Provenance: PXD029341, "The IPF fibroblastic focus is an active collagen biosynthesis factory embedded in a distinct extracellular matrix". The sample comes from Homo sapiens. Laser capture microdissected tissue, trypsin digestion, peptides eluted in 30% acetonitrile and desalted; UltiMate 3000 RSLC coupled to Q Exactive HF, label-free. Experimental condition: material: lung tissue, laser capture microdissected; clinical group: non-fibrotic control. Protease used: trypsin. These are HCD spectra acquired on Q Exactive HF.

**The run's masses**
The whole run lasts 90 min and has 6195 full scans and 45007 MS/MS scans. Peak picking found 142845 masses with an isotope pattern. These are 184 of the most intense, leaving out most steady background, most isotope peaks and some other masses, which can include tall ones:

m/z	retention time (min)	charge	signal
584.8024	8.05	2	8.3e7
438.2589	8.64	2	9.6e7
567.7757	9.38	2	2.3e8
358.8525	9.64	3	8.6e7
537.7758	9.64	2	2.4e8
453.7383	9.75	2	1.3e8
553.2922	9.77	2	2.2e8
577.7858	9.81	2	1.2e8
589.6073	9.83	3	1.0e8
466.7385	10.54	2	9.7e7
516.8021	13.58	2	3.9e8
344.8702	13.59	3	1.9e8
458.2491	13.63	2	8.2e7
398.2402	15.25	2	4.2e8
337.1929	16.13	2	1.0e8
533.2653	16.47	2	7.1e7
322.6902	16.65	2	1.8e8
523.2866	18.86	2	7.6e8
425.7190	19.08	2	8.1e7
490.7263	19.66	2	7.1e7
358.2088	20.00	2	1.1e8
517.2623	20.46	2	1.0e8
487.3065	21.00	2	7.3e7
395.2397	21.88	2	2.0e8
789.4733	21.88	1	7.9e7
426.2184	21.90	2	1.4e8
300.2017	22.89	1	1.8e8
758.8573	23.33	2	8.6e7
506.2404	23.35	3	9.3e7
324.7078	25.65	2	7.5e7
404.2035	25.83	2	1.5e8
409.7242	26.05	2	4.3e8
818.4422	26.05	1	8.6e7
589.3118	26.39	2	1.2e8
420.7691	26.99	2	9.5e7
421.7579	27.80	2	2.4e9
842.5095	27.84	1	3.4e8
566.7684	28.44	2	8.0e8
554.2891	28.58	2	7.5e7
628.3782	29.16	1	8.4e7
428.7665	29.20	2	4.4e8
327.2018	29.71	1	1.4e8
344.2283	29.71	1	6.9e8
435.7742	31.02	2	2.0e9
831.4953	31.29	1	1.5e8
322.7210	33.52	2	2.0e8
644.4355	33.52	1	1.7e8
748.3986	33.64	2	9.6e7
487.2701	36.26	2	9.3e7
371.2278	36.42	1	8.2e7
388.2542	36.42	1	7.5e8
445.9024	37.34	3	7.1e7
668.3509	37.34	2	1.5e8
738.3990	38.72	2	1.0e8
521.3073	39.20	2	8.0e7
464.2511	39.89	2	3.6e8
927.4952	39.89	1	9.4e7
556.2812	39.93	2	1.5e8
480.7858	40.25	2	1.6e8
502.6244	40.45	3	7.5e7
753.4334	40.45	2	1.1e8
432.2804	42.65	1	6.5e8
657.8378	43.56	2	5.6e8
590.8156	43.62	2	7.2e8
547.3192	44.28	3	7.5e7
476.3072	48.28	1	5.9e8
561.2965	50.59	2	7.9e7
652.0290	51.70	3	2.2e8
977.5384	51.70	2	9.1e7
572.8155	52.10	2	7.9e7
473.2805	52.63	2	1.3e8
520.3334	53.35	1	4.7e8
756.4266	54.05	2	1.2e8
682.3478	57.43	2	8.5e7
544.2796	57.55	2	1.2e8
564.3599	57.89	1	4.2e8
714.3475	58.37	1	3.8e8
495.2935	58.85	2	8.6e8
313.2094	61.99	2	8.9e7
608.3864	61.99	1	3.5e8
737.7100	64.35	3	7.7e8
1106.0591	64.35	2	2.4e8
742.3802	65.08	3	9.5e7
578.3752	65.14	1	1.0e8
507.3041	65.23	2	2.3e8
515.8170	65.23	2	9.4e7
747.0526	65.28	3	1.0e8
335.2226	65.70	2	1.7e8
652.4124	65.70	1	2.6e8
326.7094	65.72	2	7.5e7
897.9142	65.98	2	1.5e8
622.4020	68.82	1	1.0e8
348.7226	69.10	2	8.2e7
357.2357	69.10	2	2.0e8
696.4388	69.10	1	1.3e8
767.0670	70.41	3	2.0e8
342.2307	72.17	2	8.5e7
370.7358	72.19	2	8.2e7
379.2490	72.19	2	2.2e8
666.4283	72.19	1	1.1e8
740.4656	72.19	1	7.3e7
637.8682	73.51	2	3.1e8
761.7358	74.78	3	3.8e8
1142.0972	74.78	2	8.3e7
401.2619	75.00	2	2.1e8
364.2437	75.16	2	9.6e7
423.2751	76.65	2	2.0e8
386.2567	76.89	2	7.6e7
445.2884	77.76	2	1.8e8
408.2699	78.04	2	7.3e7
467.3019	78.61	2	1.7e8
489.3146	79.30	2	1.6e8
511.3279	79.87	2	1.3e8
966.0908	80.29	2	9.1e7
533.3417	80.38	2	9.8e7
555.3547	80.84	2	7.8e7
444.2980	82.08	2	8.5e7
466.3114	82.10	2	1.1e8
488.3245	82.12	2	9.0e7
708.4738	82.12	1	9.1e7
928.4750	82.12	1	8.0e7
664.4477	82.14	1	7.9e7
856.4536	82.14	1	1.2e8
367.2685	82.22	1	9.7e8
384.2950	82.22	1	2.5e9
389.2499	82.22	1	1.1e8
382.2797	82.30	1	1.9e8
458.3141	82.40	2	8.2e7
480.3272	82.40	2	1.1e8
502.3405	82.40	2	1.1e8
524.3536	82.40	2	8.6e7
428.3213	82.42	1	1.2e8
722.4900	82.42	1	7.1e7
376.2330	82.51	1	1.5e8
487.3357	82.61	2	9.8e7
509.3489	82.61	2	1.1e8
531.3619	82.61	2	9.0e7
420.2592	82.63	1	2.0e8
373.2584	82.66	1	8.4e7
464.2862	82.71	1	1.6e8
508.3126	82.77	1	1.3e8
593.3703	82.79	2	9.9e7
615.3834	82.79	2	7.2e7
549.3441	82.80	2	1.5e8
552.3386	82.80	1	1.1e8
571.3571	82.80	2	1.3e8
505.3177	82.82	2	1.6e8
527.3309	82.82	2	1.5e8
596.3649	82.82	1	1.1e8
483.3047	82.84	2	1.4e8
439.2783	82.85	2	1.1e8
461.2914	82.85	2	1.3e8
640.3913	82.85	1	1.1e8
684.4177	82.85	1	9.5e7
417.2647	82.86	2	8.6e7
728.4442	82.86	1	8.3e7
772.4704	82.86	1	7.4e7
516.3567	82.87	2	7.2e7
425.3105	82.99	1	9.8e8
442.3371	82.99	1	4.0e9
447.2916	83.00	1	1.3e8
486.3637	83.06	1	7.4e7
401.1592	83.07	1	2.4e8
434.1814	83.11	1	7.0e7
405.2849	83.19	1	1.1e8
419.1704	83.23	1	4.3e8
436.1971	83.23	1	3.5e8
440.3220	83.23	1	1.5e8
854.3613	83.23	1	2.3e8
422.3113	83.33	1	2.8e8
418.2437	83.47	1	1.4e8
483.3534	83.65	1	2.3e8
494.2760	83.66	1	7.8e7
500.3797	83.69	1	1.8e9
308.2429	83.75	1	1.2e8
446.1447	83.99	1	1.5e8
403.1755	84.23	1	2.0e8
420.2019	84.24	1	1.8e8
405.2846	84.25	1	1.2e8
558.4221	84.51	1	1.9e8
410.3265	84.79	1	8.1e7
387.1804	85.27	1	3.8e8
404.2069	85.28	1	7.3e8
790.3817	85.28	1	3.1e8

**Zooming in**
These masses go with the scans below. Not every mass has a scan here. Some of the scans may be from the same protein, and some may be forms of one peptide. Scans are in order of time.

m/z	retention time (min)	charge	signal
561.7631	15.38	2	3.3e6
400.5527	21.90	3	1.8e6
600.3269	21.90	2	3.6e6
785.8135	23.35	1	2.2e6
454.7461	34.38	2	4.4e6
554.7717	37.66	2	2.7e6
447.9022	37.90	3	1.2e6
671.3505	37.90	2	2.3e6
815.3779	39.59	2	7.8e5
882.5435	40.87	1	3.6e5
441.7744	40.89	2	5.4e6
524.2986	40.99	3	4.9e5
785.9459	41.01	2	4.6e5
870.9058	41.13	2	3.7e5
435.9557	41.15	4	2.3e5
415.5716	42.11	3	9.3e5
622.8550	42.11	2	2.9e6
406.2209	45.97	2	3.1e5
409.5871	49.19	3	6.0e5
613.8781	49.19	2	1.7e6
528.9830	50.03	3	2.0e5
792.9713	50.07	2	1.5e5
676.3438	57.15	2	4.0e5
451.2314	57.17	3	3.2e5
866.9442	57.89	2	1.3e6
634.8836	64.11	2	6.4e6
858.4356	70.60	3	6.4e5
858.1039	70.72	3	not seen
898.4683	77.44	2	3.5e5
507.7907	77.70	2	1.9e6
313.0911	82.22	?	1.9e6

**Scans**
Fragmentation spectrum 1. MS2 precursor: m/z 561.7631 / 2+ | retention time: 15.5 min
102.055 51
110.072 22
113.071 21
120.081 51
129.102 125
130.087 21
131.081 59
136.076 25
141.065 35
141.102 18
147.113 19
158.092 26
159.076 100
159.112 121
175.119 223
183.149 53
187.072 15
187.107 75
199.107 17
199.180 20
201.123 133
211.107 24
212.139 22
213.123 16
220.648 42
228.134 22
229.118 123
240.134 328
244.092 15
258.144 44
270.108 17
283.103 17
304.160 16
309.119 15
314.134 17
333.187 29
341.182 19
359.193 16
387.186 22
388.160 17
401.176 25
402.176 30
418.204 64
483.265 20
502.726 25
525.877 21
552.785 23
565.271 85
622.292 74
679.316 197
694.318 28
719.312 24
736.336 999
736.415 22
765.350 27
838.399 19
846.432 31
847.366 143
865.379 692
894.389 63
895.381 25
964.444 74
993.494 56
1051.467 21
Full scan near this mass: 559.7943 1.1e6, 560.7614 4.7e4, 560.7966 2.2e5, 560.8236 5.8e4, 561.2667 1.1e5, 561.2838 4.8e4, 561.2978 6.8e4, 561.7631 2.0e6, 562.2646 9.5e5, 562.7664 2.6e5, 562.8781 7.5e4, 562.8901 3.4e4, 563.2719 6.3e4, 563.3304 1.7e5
Call: ASVEGGGFNER, probability 99%
Protein: Phospholipid-transporting ATPase ABCA3 (ABCA3, Q99758)
Labelled peaks:
y7	736.336
y8	865.379
b3-H2O	240.134
y1	175.119
y6	679.316
y8-H2O	847.366
int VE-CO	201.123
int VE	229.118
int SV-CO	159.112
b2	159.076
y4	565.271
int SV	187.107
y9	964.444
y5	622.292
y3	418.204
a2	131.081
Imm-E	102.055
Imm-F	120.081
b3	258.144
b2-H2O	141.065
y1-NH3	158.092
y3-NH3	401.176
int VE-H2O	211.107
y7-NH3	719.312
b4	387.186
a4	359.193
y2	304.160
int EG	187.072
int NE	244.092

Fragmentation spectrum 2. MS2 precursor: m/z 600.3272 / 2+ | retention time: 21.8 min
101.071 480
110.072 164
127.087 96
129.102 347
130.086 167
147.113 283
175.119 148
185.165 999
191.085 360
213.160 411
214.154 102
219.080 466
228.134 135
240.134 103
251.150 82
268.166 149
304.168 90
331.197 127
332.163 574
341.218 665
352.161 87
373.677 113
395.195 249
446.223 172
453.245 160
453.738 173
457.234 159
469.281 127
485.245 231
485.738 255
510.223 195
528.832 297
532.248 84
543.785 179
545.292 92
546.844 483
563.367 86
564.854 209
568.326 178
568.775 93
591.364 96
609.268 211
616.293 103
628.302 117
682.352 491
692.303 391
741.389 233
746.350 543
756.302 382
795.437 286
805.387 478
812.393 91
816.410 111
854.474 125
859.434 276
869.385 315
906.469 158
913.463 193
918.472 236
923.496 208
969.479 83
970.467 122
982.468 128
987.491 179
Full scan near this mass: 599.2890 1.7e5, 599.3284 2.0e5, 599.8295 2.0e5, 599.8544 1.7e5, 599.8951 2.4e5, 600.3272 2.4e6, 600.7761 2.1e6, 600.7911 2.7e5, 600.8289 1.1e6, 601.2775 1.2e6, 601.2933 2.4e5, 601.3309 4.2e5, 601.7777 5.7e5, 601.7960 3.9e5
Call: LVQIHVDTM[Oxidation]K, probability 99%
Protein: Deoxynucleoside triphosphate triphosphohydrolase SAMHD1 (SAMHD1, Q9Y3Z3)
Labelled peaks:
a2	185.165
b3	341.218
y6	746.350
y6-CH4SO	682.352
Imm-Q	101.071
b2	213.160
y1-H2O	129.102
y7-CH4SO	795.437
y1	147.113
y7	859.434
y8-NH3++	485.738
y3	395.195
y8-H2O++	485.245
y8-CH4SO	923.496
y4	510.223
y8	987.491
y9++	543.785
precursor-CH4SO++	568.326
y4-CH4SO	446.223
y1-NH3	130.086
Imm-H	110.072
y3-CH4SO	331.197
y8-NH3	970.467
y6++	373.677
b5	591.364
y5-CH4SO	545.292
int HVD	352.161
a5	563.367
y8-H2O	969.479

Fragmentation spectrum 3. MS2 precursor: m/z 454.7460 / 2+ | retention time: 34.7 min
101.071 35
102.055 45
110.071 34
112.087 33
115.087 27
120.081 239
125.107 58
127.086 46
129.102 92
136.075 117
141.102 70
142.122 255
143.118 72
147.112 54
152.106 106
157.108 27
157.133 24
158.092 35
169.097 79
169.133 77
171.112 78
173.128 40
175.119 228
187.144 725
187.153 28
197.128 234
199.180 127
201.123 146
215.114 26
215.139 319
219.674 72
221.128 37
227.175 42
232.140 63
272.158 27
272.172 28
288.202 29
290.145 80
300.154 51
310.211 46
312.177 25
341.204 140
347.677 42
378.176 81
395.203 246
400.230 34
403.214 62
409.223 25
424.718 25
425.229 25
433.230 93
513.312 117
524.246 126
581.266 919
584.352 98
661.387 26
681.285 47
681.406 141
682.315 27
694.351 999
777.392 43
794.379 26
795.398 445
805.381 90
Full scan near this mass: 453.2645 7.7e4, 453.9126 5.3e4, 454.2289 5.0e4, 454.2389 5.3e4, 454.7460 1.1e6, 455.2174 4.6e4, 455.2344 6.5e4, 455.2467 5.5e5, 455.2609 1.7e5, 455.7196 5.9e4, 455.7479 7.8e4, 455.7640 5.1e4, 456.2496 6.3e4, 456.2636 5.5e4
Call: LTLGEYGR, probability 99%
Protein: Phospholipid-transporting ATPase ABCA3 (ABCA3, Q99758)
Labelled peaks:
y6	694.351
y5	581.266
a2	187.144
y7	795.398
b2	215.139
y3	395.203
b2-H2O	197.128
y1	175.119
y4	524.246
Imm-Y	136.075
y3-NH3	378.176
int LG	171.112
int LG-CO	143.118
y2	232.140
int LGE	300.154
b3-H2O	310.211
Imm-E	102.055
y7-H2O	777.392
y6++	347.677
y1-NH3	158.092
Imm-R-NH3	112.087
y1-H2O	157.108
int TLG	272.158
y2-NH3	215.114
Looks chimeric with: DLPAIQPR, charge 2, m/z 455.26; its peaks: y2 272.172, y3 400.230, y4 513.312, y5 584.352, y6 681.406

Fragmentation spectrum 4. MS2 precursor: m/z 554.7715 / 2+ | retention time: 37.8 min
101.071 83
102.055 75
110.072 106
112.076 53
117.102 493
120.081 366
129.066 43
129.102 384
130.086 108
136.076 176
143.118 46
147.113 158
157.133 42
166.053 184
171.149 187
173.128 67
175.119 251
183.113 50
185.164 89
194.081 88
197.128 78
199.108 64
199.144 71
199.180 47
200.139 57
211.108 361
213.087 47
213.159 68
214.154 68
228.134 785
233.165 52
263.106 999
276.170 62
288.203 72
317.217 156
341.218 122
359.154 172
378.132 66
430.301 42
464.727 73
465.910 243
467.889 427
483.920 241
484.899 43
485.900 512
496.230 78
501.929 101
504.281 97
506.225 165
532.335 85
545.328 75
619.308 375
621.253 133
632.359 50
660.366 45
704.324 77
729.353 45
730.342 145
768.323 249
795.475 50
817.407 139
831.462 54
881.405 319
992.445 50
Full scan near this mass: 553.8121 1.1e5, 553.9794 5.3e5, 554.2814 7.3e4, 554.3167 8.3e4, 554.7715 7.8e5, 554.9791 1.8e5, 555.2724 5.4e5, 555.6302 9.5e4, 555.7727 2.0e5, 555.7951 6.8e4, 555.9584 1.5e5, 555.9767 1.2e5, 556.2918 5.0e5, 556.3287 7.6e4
Call: VQLFKDDPM[Oxidation], probability 98%
Protein: Deoxynucleoside triphosphate triphosphohydrolase SAMHD1 (SAMHD1, Q9Y3Z3)
Labelled peaks:
y2	263.106
b2	228.134
Imm-F	120.081
b2-NH3	211.108
y7	881.405
y6	768.323
y1	166.053
int KDD	359.154
int FKDD	506.225
y7-CH4SO	817.407
y5	621.253
b3	341.218
int LFKD	504.281
Imm-Q	101.071
y8-H2O++	496.230
y6-CH4SO	704.324
y1-CH4SO	102.055
y3	378.132
y2-CH4SO	199.108
a2	200.139
y8-NH3	992.445

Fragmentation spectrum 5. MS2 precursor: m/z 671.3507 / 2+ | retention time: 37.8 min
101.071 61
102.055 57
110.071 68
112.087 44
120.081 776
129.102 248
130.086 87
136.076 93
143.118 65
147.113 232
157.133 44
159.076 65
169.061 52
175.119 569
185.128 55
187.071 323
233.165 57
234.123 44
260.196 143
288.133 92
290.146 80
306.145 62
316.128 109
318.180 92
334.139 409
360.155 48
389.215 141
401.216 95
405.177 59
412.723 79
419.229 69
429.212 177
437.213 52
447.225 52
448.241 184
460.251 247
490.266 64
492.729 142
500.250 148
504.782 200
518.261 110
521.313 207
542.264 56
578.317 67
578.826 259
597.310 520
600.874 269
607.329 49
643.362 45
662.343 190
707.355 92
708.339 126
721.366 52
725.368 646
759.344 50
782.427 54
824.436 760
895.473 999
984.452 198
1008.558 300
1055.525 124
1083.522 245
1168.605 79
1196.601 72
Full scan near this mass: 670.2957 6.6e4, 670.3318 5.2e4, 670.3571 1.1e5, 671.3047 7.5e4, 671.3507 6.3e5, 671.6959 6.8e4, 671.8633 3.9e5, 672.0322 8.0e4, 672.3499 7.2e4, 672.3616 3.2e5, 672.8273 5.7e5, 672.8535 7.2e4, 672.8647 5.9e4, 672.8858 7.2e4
Call: EGFLAVQHAVDR, probability 99%
Protein: Phospholipid-transporting ATPase ABCA3 (ABCA3, Q99758)
Labelled peaks:
y8	895.473
Imm-F	120.081
y7	824.436
y6	725.368
y1	175.119
y5	597.310
b3	334.139
b2	187.071
y9	1008.558
y4	460.251
y9++	504.782
precursor-H2O++	662.343
y8++	448.241
b4-H2O	429.212
b5-H2O	500.250
y3	389.215
y6-NH3	708.339
b5	518.261
b3-H2O	316.128
y6-H2O	707.355
int GFL	318.180
y2	290.146
y7++	412.723
a4	419.229
Imm-H	110.071
y10++	578.317
a2	159.076
a5	490.266
a3	306.145
Imm-Q	101.071
a1	102.055
int LA	185.128
b2-H2O	169.061
b4	447.225
Imm-R-NH3	112.087
int LA-CO	157.133

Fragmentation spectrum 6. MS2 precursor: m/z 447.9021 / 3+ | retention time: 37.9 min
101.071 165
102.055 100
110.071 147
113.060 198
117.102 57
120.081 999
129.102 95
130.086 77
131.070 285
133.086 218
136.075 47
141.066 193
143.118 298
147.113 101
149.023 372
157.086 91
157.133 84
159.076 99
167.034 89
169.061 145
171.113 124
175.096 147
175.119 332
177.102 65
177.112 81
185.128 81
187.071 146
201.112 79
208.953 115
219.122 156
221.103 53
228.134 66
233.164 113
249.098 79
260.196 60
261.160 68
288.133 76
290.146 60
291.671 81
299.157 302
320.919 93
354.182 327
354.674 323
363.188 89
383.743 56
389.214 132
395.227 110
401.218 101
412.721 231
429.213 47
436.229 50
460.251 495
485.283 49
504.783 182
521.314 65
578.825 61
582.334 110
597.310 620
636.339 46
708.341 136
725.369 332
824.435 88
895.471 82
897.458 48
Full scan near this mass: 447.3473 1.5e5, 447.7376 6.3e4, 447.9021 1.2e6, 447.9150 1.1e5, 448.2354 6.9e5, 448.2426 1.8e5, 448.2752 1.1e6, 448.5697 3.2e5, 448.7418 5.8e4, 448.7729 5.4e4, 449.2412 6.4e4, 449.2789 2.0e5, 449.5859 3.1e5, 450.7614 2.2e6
The same neutral mass as scan 5, at another charge and at about the same time. The peaks in common include scan 5's y3, y4, y5, y6, y7, y7++, y8 and y9++.
Call: EGFLAVQHAVDR, probability 99%
Protein: Phospholipid-transporting ATPase ABCA3 (ABCA3, Q99758)
Labelled peaks:
Imm-F	120.081
y5	597.310
y4	460.251
y6	725.369
y1	175.119
y6-H2O++	354.182
y6-NH3++	354.674
y5++	299.157
int AV-CO	143.118
y7++	412.721
y9++	504.783
Imm-Q	101.071
Imm-H	110.071
b2	187.071
b2-H2O	169.061
y6-NH3	708.341
y3	389.214
int AV	171.113
int FL-CO	233.164
a1	102.055
a2	159.076
y6++	363.188
y7	824.435
int LA-CO	157.133
y8	895.471
int LA	185.128
int FL	261.160
int VQ	228.134
y2	290.146
int AVQH	436.229
b4-H2O	429.213

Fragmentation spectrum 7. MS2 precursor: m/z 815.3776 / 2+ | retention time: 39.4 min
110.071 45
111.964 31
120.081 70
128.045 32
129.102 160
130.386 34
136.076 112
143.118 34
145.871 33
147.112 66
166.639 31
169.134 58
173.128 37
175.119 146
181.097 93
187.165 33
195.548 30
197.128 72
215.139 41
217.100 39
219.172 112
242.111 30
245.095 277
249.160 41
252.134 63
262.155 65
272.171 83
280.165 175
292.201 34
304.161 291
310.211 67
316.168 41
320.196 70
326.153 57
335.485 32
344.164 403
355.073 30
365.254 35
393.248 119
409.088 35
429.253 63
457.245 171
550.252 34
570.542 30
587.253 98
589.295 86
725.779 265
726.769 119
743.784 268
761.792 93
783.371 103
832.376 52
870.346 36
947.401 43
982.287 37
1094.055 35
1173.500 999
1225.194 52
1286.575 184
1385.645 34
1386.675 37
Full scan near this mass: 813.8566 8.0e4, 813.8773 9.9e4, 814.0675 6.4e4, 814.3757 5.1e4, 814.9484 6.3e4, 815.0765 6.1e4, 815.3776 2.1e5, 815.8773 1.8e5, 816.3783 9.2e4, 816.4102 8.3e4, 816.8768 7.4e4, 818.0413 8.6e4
Call: M[Oxidation]PVLPEDQDVADER, probability 99%
Protein: Phospholipid-transporting ATPase ABCA3 (ABCA3, Q99758)
Labelled peaks:
y10	1173.500
b3	344.164
y2	304.161
b2	245.095
y11	1286.575
b3-CH4SO	280.165
b4	457.245
y1	175.119
b4-CH4SO	393.248
precursor-CH4SO++	783.371
y10++	587.253
b2-CH4SO	181.097
y5	589.295
int PV	197.128
int PVL	310.211
a4	429.253
int PV-CO	169.134
b3-H2O	326.153
y7	832.376
y8	947.401
a3	316.168
a2	217.100
y12	1385.645

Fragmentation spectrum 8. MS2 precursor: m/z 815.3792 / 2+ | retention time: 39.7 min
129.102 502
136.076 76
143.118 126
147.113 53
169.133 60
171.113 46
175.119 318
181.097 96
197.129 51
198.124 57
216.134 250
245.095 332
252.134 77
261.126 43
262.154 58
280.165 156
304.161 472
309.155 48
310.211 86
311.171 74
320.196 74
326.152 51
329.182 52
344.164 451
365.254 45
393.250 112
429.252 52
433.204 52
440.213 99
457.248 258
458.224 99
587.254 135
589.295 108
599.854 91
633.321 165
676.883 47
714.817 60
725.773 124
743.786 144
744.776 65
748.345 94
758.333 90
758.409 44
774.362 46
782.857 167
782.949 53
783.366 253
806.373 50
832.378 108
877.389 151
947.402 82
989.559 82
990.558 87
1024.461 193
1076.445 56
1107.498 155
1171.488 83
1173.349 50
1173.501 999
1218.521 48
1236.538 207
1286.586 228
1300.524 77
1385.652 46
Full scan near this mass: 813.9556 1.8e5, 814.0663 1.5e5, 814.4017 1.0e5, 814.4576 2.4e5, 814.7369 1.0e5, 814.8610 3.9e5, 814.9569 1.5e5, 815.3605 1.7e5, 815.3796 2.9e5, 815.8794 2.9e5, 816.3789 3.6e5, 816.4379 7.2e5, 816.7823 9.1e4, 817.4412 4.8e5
Same precursor as scan 7 and at about the same time. Shared peaks include scan 7's y2, y5, y7, y8, y10, y10++, y11 and y12.
Call: M[Oxidation]PVLPEDQDVADER, probability 99%
Protein: Phospholipid-transporting ATPase ABCA3 (ABCA3, Q99758)
Labelled peaks:
y10	1173.501
y2	304.161
b3	344.164
b2	245.095
y1	175.119
b4	457.248
y11	1286.586
b3-CH4SO	280.165
y10++	587.254
int VA-CO	143.118
b4-CH4SO	393.250
y7	832.378
y5	589.295
b2-CH4SO	181.097
int PVL	310.211
y8	947.402
int PV-CO	169.133
y9	1076.445
a4	429.252
int PV	197.129
b3-H2O	326.152
precursor-H2O++	806.373
int VA	171.113
y12	1385.652

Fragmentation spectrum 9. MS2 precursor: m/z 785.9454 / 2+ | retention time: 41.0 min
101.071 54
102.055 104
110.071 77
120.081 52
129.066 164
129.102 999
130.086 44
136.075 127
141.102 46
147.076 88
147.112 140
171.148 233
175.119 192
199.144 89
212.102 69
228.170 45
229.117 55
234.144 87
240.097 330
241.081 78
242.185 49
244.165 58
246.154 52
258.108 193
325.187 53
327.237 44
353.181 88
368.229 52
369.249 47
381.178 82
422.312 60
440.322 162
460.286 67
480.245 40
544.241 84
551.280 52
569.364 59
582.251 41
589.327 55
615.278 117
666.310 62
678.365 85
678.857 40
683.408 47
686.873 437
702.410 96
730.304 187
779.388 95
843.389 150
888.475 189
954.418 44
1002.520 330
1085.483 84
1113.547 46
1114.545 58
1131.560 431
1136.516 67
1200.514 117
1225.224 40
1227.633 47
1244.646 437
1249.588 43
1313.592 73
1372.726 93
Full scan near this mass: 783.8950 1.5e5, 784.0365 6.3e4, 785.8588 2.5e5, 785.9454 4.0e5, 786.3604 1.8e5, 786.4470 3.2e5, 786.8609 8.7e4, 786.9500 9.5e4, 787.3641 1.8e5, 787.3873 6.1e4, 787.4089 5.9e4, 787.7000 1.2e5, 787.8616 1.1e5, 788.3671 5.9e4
Call: VVKLENGEIETIAR, probability 99%
Protein: Adipocyte plasma membrane-associated protein (APMAP, Q9HDC9)
Labelled peaks:
y11	1244.646
y12++	686.873
y10	1131.560
y9	1002.520
a2	171.148
y1	175.119
y8	888.475
b4	440.322
Imm-E	102.055
y6	702.410
y12	1372.726
b2	199.144
y12-NH3++	678.365
y4	460.286
b4-H2O	422.312
b5	569.364
y10-NH3	1114.545
y5	589.327
y2	246.154
int KL	242.185
b6	683.408
y11-NH3	1227.633
y10-H2O	1113.547
int VK	228.170
b3	327.237
Looks chimeric with: EQLDNQLDAYM[Oxidation]SK, charge 2, m/z 785.86; its peaks: y1 147.112, y2 234.144, b2 258.108, y3 381.178, y4 544.241, y5 615.278, y6 730.304, y7 843.389, y9 1085.483, y10 1200.514, y11 1313.592

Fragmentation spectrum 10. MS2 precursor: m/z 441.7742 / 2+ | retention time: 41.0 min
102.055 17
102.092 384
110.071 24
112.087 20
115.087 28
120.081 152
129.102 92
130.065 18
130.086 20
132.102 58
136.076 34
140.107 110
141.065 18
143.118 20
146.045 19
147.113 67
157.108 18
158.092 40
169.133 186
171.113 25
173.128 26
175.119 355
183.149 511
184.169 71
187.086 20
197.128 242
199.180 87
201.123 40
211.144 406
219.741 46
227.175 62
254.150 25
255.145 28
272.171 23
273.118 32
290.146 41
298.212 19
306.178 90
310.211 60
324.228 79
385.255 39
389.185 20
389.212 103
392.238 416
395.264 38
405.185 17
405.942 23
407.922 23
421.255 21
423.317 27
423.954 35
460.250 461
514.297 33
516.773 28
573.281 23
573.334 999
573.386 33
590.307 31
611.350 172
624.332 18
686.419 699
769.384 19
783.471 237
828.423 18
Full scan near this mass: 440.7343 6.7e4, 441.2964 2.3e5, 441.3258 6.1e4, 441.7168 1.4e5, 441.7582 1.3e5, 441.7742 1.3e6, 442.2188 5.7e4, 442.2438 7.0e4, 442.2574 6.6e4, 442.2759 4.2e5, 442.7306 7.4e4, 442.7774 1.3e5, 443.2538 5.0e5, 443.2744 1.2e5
Call: VPLLAVDR, probability 99%
Protein: Phospholipid-transporting ATPase ABCA3 (ABCA3, Q99758)
Labelled peaks:
y5	573.334
y6	686.419
int PL-CO	183.149
y4	460.250
y7++	392.238
int PL	211.144
y1	175.119
b2	197.128
y7	783.471
a2	169.133
y3	389.212
int LL-CO	199.180
int PLL	324.228
int LL	227.175
b3	310.211
y2	290.146
y1-NH3	158.092
int PLLA	395.264
y2-NH3	273.118
int AV	171.113
Imm-R-NH3	112.087
int AV-CO	143.118
int LLA	298.212
y1-H2O	157.108

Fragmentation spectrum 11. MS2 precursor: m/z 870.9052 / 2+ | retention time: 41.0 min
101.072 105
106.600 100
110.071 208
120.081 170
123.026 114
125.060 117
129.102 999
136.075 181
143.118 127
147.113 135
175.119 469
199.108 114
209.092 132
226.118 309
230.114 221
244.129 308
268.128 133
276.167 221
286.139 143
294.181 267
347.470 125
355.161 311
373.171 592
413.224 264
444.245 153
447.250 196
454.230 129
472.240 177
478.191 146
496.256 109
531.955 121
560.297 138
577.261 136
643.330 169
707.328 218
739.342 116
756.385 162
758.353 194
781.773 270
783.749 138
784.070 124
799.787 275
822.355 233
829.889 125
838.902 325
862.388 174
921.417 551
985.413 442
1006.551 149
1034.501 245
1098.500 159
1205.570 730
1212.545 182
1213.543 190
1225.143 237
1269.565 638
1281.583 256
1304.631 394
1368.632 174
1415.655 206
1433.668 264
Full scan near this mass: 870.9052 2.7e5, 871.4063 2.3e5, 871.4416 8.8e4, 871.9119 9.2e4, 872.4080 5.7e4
Call: DKEVGNLYDM[Oxidation]FHTR, probability 99%
Protein: Deoxynucleoside triphosphate triphosphohydrolase SAMHD1 (SAMHD1, Q9Y3Z3)
Labelled peaks:
y10-CH4SO	1205.570
y10	1269.565
b3	373.171
y7-CH4SO	921.417
y1	175.119
y7	985.413
y11-CH4SO	1304.631
precursor-CH4SO++	838.902
b3-H2O	355.161
b2-H2O	226.118
b2	244.129
y12-CH4SO	1433.668
y3	413.224
y8-CH4SO	1034.501
y6	822.355
y2	276.167
y5	707.328
Imm-H	110.071
y6-CH4SO	758.353
y9 isotope	1213.543
y9	1212.545
Imm-Y	136.075
b4	472.240
y11	1368.632
precursor-NH3++	862.388
Imm-F	120.081
y5-CH4SO	643.330
b7	756.385
y8	1098.500
a4	444.245
int EVG	286.139
y4	560.297
int EVG-H2O	268.128
b4-H2O	454.230

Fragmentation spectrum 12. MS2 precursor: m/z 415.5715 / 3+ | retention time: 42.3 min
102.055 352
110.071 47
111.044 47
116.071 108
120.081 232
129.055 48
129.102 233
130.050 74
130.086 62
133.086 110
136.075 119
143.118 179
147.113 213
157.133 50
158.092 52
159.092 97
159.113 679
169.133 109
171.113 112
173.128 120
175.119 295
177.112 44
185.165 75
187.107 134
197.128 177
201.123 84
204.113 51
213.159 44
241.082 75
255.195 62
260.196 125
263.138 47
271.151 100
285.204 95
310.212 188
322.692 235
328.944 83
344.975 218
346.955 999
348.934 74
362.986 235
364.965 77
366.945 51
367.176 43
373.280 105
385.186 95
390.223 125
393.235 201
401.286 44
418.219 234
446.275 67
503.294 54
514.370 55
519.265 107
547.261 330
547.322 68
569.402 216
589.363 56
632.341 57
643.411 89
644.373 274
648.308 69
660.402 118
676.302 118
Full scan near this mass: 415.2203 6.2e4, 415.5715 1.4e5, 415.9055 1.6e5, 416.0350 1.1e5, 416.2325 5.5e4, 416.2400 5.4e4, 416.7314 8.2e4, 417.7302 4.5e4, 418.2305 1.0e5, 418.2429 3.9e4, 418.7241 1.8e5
Call: RGGFEEPVLLK, probability 99%
Protein: Deoxynucleoside triphosphate triphosphohydrolase SAMHD1 (SAMHD1, Q9Y3Z3)
Labelled peaks:
Imm-E	102.055
b5	547.261
b4	418.219
y1-H2O	129.102
Imm-F	120.081
y5	569.402
y1	147.113
int PVL	310.212
a4	390.223
y2	260.196
b6	676.302
a5	519.265
y3	373.280
b3	271.151
y5++	285.204
a6	648.308
y1-NH3	130.086

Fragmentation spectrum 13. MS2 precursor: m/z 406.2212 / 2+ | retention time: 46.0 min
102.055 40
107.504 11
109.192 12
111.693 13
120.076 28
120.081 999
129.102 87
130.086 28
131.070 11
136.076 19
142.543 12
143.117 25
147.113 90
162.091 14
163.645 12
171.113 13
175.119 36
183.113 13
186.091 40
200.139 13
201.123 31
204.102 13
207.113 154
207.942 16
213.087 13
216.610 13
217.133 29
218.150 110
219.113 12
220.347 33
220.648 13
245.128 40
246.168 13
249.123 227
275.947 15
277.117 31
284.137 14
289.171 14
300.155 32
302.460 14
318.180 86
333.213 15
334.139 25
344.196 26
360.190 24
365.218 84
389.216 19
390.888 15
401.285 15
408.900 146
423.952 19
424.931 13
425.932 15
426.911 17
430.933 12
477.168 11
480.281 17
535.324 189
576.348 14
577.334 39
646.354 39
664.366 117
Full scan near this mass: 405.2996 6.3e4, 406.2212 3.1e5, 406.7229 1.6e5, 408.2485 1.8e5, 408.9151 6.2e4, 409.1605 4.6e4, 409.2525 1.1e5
Call: FEGLFAK, probability 99%
Protein: Phospholipid-transporting ATPase ABCA3 (ABCA3, Q99758)
Labelled peaks:
Imm-F	120.081
a2	249.123
y5	535.324
y6	664.366
y2	218.150
y1	147.113
y1-H2O	129.102
int GLF	318.180
y3	365.218
Imm-E	102.055
y6-H2O	646.354
int EGL	300.155
b2	277.117
y2-NH3	201.123
y1-NH3	130.086
int GL-CO	143.117
b3	334.139
int GLFA	389.216
int GL	171.113
y2-H2O	200.139
int FA	219.113

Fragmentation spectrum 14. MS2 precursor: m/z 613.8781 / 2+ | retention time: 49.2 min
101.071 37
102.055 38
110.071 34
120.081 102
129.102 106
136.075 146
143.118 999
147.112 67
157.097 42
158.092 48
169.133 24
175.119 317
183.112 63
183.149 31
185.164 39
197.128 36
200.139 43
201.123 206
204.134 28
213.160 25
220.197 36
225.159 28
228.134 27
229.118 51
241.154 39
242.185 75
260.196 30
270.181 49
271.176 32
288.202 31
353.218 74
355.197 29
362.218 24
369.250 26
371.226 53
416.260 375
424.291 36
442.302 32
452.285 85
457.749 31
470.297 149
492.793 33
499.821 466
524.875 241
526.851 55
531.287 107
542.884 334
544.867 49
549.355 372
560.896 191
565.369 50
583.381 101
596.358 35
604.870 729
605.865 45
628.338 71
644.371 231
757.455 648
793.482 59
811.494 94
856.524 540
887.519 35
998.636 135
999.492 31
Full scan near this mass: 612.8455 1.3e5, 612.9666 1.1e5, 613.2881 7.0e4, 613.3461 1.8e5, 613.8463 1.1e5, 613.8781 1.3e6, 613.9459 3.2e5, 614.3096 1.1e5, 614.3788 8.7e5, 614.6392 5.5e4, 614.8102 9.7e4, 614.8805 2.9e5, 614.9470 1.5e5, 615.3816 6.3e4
Call: EVK[Methyl]VLLDQLR, probability 90%
Protein: Adipocyte plasma membrane-associated protein (APMAP, Q9HDC9)
Labelled peaks:
precursor-H2O++	604.870
y6	757.455
y7	856.524
y8++	499.821
y3	416.260
y9++	549.355
y1	175.119
y5	644.371
a2	201.123
b4	470.297
y8	998.636
y4	531.287
b5	583.381
b7	811.494
b4-H2O	452.285
int VK[Methyl]	242.185
b3-H2O	353.218
b7-H2O	793.482
b3	371.226
b2	229.118
b5-H2O	565.369
y1-NH3	158.092
int VL-CO	185.164
a1	102.055
Imm-Q	101.071
a4	442.302
y2-NH3	271.176
y2	288.202
int VL	213.160

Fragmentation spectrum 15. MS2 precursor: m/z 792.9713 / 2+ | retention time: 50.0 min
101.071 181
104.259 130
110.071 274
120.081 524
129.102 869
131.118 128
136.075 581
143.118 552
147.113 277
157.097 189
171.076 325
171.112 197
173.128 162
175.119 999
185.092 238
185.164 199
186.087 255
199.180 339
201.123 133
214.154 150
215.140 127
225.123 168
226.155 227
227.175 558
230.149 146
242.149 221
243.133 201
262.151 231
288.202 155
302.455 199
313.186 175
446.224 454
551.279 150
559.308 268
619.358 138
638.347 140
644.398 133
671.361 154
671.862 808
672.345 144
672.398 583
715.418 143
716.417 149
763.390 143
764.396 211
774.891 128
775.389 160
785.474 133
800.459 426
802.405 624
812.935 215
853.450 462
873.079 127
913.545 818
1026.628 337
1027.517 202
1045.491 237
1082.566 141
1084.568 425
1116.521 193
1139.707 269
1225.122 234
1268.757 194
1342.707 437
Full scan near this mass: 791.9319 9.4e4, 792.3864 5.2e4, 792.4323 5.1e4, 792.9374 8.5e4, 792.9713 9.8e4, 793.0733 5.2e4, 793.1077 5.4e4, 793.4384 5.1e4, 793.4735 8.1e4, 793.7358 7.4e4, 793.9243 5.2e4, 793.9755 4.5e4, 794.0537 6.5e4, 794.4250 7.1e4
Call: SSK[Methyl]ELLLQPVTISR, probability 80% / another sequence or form, probability 20%
Protein: Actin-related protein 2/3 complex subunit 4 (ARPC4, P59998), if the peptide is right
Labelled peaks:
y1	175.119
b6	672.398
b4	446.224
y7	800.459
y9	1026.628
y10	1139.707
b5	559.308
y2	262.151
y11	1268.757
Imm-Q	101.071
a6	644.398
b7	785.474

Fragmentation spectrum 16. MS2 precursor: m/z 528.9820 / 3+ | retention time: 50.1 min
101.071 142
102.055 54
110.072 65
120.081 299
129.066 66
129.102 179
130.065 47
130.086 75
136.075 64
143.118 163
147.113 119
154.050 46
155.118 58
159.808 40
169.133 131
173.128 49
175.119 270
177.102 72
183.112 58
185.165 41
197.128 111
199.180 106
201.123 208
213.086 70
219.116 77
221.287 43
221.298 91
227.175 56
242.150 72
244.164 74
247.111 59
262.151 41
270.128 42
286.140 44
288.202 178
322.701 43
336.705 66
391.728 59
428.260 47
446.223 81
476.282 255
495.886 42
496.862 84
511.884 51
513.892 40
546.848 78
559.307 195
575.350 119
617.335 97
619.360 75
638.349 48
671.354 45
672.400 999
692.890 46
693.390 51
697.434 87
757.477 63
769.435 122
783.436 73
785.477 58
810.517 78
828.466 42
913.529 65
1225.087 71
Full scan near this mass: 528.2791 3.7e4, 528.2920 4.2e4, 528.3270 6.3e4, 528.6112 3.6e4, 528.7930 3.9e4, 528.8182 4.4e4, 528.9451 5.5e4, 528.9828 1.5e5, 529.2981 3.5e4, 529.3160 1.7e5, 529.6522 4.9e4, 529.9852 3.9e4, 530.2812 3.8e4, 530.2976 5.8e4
Call: SSK[Methyl]ELLLQPVTISR, probability 65% / SSKE[Methyl]LLLQPVTISR, probability 20% / another sequence or form, probability 15%
These differ only in where the modification sits.
Protein: Actin-related protein 2/3 complex subunit 4 (ARPC4, P59998)
Labelled peaks for the first candidate:
b6	672.400
y1	175.119
y4	476.282
b5	559.307
Imm-Q	101.071
y5	575.350
b4	446.223
y7-NH3	783.436
b6++	336.705
b8	913.529
a7	757.477
y7-H2O++	391.728
b7	785.477
Imm-E	102.055
y2	262.151

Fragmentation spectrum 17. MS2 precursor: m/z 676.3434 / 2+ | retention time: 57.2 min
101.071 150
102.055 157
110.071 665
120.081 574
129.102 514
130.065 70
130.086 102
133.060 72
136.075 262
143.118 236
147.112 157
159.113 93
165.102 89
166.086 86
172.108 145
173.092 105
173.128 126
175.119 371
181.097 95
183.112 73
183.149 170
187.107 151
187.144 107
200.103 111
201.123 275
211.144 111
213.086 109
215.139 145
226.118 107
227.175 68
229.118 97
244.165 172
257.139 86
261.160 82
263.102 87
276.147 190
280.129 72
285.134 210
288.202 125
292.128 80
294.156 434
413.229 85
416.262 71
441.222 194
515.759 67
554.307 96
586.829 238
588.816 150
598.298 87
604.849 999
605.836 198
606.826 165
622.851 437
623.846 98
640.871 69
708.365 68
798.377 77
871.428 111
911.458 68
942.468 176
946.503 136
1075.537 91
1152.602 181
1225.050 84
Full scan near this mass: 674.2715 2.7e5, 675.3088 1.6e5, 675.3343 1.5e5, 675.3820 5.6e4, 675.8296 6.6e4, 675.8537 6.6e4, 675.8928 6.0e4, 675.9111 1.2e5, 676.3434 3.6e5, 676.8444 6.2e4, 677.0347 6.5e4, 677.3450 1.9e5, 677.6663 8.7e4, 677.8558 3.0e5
Call: GVHFIFNKENF, probability 99%
Protein: NADPH oxidase 2 (CYBB, P04839)
Labelled peaks:
Imm-H	110.071
Imm-F	120.081
a2	129.102
b3	294.156
b4	441.222
b3-H2O	276.147
Imm-E	102.055
b5	554.307
y2-NH3	263.102
y9++	598.298
y1	166.086
a4	413.229
y6	798.377
y2	280.129
y7	911.458

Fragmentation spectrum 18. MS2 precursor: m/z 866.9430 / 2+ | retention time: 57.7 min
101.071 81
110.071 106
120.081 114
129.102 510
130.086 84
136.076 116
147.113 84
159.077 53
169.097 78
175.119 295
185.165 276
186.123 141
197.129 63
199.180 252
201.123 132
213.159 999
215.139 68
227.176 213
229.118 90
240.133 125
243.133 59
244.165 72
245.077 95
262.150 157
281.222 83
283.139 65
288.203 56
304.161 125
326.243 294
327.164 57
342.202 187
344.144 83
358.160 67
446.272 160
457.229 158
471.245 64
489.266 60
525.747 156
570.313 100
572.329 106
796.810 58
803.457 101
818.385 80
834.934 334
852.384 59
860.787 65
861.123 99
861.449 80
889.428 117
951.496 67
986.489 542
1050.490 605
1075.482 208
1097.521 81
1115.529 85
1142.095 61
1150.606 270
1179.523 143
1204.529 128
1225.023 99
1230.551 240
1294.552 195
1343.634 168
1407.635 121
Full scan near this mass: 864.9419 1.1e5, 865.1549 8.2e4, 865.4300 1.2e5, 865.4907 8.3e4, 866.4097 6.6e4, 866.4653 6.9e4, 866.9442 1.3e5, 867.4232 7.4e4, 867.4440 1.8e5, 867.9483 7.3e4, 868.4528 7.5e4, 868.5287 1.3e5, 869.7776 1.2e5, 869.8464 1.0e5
Call: VLILDEPTSGM[Oxidation]DAISR, probability 99%
Protein: Phospholipid-transporting ATPase ABCA3 (ABCA3, Q99758)
Labelled peaks:
b2	213.159
y10	1050.490
y10-CH4SO	986.489
y1	175.119
b3	326.243
a2	185.165
y12-CH4SO	1230.551
y12	1294.552
int ILD	342.202
y13-CH4SO	1343.634
y4	446.272
y2	262.150
y10++	525.747
y11	1179.523
y13	1407.635
y11-CH4SO	1115.529
int LDE	358.160
int ILDE	471.245
y8	852.384

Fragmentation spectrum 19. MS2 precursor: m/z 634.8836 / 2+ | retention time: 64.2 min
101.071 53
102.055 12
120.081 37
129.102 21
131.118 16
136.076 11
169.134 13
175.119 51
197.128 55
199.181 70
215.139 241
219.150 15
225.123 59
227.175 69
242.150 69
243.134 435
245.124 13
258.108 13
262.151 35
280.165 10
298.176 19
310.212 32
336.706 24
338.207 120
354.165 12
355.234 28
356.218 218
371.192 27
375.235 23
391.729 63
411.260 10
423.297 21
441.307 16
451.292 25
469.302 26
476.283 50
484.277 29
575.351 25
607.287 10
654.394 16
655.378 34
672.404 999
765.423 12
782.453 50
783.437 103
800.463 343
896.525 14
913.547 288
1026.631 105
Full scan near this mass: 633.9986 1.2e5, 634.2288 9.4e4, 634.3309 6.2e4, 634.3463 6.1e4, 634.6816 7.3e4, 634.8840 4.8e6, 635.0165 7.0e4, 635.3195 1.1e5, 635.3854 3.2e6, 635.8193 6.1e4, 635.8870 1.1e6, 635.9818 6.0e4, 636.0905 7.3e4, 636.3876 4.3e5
Call: ELLLQPVTISR, probability 99%
Protein: Actin-related protein 2/3 complex subunit 4 (ARPC4, P59998)
Labelled peaks:
y6	672.404
b2	243.134
y7	800.463
y8	913.547
a2	215.139
b3	356.218
b3-H2O	338.207
y9	1026.631
y7-NH3	783.437
int LL-CO	199.181
int LL	227.175
int LQ	242.150
y7-H2O++	391.729
b2-H2O	225.123
int PV	197.128
Imm-Q	101.071
y1	175.119
y4	476.283
y7-H2O	782.453
y2	262.151
y6-NH3	655.378
int LLQ	355.234
b4	469.302
y5	575.351
b4-H2O	451.292
y6++	336.706
y3	375.235
int PVT	298.176
a4	441.307
y6-H2O	654.394
y8-NH3	896.525
int PV-CO	169.134
y2-NH3	245.124
a1	102.055
int PVTI	411.260
int PVT-H2O	280.165

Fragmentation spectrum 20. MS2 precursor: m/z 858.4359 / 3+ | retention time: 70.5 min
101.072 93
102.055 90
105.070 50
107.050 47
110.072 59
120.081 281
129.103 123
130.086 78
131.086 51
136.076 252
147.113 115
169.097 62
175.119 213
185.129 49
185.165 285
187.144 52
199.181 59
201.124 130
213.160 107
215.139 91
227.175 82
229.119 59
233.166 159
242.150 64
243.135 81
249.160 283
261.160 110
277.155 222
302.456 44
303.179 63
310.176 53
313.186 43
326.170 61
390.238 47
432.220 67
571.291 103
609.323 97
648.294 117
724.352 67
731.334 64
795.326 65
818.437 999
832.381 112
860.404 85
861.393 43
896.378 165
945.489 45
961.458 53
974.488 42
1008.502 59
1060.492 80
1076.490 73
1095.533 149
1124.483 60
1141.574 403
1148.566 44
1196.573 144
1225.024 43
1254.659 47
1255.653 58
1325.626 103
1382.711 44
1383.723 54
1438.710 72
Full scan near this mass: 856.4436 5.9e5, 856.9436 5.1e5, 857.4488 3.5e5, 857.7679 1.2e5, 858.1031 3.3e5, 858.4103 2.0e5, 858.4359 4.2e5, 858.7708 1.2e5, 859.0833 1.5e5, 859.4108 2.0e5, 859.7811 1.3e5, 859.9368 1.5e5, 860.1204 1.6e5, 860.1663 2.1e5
Call: LVDSSM[Oxidation]DIQAIQLPALQYQHER picked at isotope +2, probability 90%
Protein: Phospholipid-transporting ATPase ABCA3 (ABCA3, Q99758)
Labelled peaks:
y9	1141.574
a2	185.165
Imm-Y	136.076
y1	175.119
b2	213.160
y9++	571.291
Imm-Q	101.072
Imm-E	102.055
y6	860.404
b10	1076.490
Imm-H	110.072
y10 isotope	1255.653
y11 isotope	1383.723
b3-H2O	310.176
y10	1254.659
y11	1382.711
int IQA	313.186

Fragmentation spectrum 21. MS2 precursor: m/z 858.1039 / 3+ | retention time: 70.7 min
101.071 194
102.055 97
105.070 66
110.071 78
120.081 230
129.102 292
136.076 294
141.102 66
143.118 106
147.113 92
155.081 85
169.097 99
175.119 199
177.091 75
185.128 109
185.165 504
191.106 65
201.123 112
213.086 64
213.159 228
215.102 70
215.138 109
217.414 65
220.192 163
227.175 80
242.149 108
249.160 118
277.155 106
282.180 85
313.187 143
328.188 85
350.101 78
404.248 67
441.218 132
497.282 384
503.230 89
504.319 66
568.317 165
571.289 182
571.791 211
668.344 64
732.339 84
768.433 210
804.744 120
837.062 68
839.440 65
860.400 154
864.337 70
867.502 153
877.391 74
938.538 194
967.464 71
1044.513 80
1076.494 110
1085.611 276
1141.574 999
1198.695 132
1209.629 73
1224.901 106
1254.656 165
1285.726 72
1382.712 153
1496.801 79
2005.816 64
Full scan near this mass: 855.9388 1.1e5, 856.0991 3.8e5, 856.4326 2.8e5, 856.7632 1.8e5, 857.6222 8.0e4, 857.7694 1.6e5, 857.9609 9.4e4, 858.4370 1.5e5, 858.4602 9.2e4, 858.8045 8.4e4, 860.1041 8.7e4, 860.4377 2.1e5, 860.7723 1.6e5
Call: LVDSSM[Oxidation]DIQAIQLPALQYQHER picked at isotope +1, probability 99%
Protein: Phospholipid-transporting ATPase ABCA3 (ABCA3, Q99758)
Labelled peaks:
y9	1141.574
a2	185.165
Imm-Y	136.076
b2	213.159
y9++ isotope	571.791
y1	175.119
Imm-Q	101.071
y9++	571.289
y10	1254.656
y6	860.400
y11	1382.712
int IQA	313.187
y3	441.218
b10	1076.494
Imm-E	102.055
int LPA	282.180
b3	328.188
y5	732.339
y8	1044.513
Imm-H	110.071
int SM[Oxidation]D	350.101
b8	877.391
y14-NH3++	839.440

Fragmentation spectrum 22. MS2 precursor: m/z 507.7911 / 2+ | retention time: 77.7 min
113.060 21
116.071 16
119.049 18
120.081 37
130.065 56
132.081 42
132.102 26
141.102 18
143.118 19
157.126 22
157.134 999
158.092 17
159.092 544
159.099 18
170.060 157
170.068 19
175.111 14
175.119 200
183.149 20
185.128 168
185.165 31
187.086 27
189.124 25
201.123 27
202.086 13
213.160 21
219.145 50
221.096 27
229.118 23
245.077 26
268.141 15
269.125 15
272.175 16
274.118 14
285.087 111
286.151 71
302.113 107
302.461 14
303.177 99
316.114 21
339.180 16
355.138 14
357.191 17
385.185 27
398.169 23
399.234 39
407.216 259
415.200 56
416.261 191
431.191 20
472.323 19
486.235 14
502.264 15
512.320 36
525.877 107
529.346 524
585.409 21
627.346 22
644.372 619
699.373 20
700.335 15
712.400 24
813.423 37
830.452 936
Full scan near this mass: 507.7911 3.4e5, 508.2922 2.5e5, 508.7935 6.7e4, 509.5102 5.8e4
Call: AIWDLLQR, probability 99%
Protein: Phospholipid-transporting ATPase ABCA3 (ABCA3, Q99758)
Labelled peaks:
a2	157.134
y6	830.452
y5	644.372
Imm-W	159.092
y4	529.346
y6-NH3++	407.216
y1	175.119
y3	416.261
b2	185.128
int WD	302.113
y2	303.177
y2-NH3	286.151
int IWD	415.200
y3-NH3	399.234
y6-NH3	813.423
y4-NH3	512.320
int DL-CO	201.123
b6	712.400
int DL	229.118
y5-NH3	627.346
y1-NH3	158.092
int WD-CO	274.118
b4	486.235

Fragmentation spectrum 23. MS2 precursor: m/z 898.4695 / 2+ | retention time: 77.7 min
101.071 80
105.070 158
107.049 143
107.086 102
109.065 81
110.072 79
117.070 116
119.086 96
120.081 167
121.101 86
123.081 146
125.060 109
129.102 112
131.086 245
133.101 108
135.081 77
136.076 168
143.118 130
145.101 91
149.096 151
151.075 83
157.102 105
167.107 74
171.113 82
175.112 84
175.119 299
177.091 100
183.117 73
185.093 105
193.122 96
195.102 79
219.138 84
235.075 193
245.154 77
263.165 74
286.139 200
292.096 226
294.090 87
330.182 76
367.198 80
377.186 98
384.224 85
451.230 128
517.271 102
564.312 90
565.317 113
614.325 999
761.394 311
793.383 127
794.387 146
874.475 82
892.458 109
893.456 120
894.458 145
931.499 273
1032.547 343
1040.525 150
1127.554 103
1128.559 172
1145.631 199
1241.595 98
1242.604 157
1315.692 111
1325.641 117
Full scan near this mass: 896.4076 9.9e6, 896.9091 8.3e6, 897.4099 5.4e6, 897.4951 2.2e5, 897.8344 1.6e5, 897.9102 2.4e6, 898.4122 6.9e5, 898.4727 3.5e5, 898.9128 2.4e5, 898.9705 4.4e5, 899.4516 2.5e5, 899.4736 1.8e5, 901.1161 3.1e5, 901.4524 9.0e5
Call: TTTLSM[Oxidation]LTGLFPPTSGR, probability 99%
Protein: Phospholipid-transporting ATPase ABCA3 (ABCA3, Q99758)
Labelled peaks:
y6	614.325
y10	1032.547
y7	761.394
y1	175.119
y9	931.499
b3-H2O	286.139
y11	1145.631
Imm-F	120.081
y13-CH4SO	1315.692
b2-H2O	185.093
y5	517.271
y11-H2O++	564.312
y8	874.475

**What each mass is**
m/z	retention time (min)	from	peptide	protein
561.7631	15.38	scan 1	ASVEGGGFNER	ABCA3
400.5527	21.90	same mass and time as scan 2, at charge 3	LVQIHVDTM[Oxidation]K	SAMHD1
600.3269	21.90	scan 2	LVQIHVDTM[Oxidation]K	SAMHD1
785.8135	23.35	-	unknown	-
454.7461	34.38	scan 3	LTLGEYGR	ABCA3
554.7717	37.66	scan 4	VQLFKDDPM[Oxidation]	SAMHD1
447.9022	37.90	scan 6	EGFLAVQHAVDR	ABCA3
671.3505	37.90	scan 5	EGFLAVQHAVDR	ABCA3
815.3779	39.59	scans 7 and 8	M[Oxidation]PVLPEDQDVADER	ABCA3
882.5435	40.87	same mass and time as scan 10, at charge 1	VPLLAVDR	ABCA3
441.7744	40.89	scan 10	VPLLAVDR	ABCA3
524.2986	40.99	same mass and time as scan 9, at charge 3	VVKLENGEIETIAR	APMAP
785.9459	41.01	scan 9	VVKLENGEIETIAR	APMAP
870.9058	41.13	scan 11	DKEVGNLYDM[Oxidation]FHTR	SAMHD1
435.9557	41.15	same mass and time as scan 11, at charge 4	DKEVGNLYDM[Oxidation]FHTR	SAMHD1
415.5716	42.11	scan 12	RGGFEEPVLLK	SAMHD1
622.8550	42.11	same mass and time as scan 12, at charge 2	RGGFEEPVLLK	SAMHD1
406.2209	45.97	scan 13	FEGLFAK	ABCA3
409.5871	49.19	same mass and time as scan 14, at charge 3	EVK[Methyl]VLLDQLR	APMAP
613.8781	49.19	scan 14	EVK[Methyl]VLLDQLR	APMAP
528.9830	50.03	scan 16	SSK[Methyl]ELLLQPVTISR (site uncertain)	ARPC4
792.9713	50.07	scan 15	SSK[Methyl]ELLLQPVTISR (uncertain)	ARPC4, if the peptide is right
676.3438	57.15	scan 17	GVHFIFNKENF	CYBB
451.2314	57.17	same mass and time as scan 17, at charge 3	GVHFIFNKENF	CYBB
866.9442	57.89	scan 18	VLILDEPTSGM[Oxidation]DAISR	ABCA3
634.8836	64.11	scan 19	ELLLQPVTISR	ARPC4
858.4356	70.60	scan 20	LVDSSM[Oxidation]DIQAIQLPALQYQHER picked at isotope +2	ABCA3
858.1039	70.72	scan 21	LVDSSM[Oxidation]DIQAIQLPALQYQHER picked at isotope +1	ABCA3
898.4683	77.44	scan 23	TTTLSM[Oxidation]LTGLFPPTSGR	ABCA3
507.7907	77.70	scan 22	AIWDLLQR	ABCA3
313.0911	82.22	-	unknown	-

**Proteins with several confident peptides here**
- Scans 1, 3, 5, 6, 7, 8, 10, 13, 18, 20, 21, 22 and 23: 10 peptides of Phospholipid-transporting ATPase ABCA3 (ABCA3, Q99758). These scans cover residues 209-220, 573-589, 685-700, 702-709, 806-812, 842-863, 958-965, 1012-1022, 1352-1365 and 1394-1401 of its 1704 residues.
- Scans 2, 4, 11 and 12: 4 peptides of Deoxynucleoside triphosphate triphosphohydrolase SAMHD1 (SAMHD1, Q9Y3Z3). These scans cover residues 56-66, 107-116, 353-366 and 618-626 of its 626 residues.
- Scans 9 and 14: 2 peptides of Adipocyte plasma membrane-associated protein (APMAP, Q9HDC9). These scans cover residues 121-134 and 248-257 of its 416 residues.
- Scans 16 and 19: 2 peptides of Actin-related protein 2/3 complex subunit 4 (ARPC4, P59998). These scans cover residues 42-55 of its 168 residues. Scan 15 may belong here too.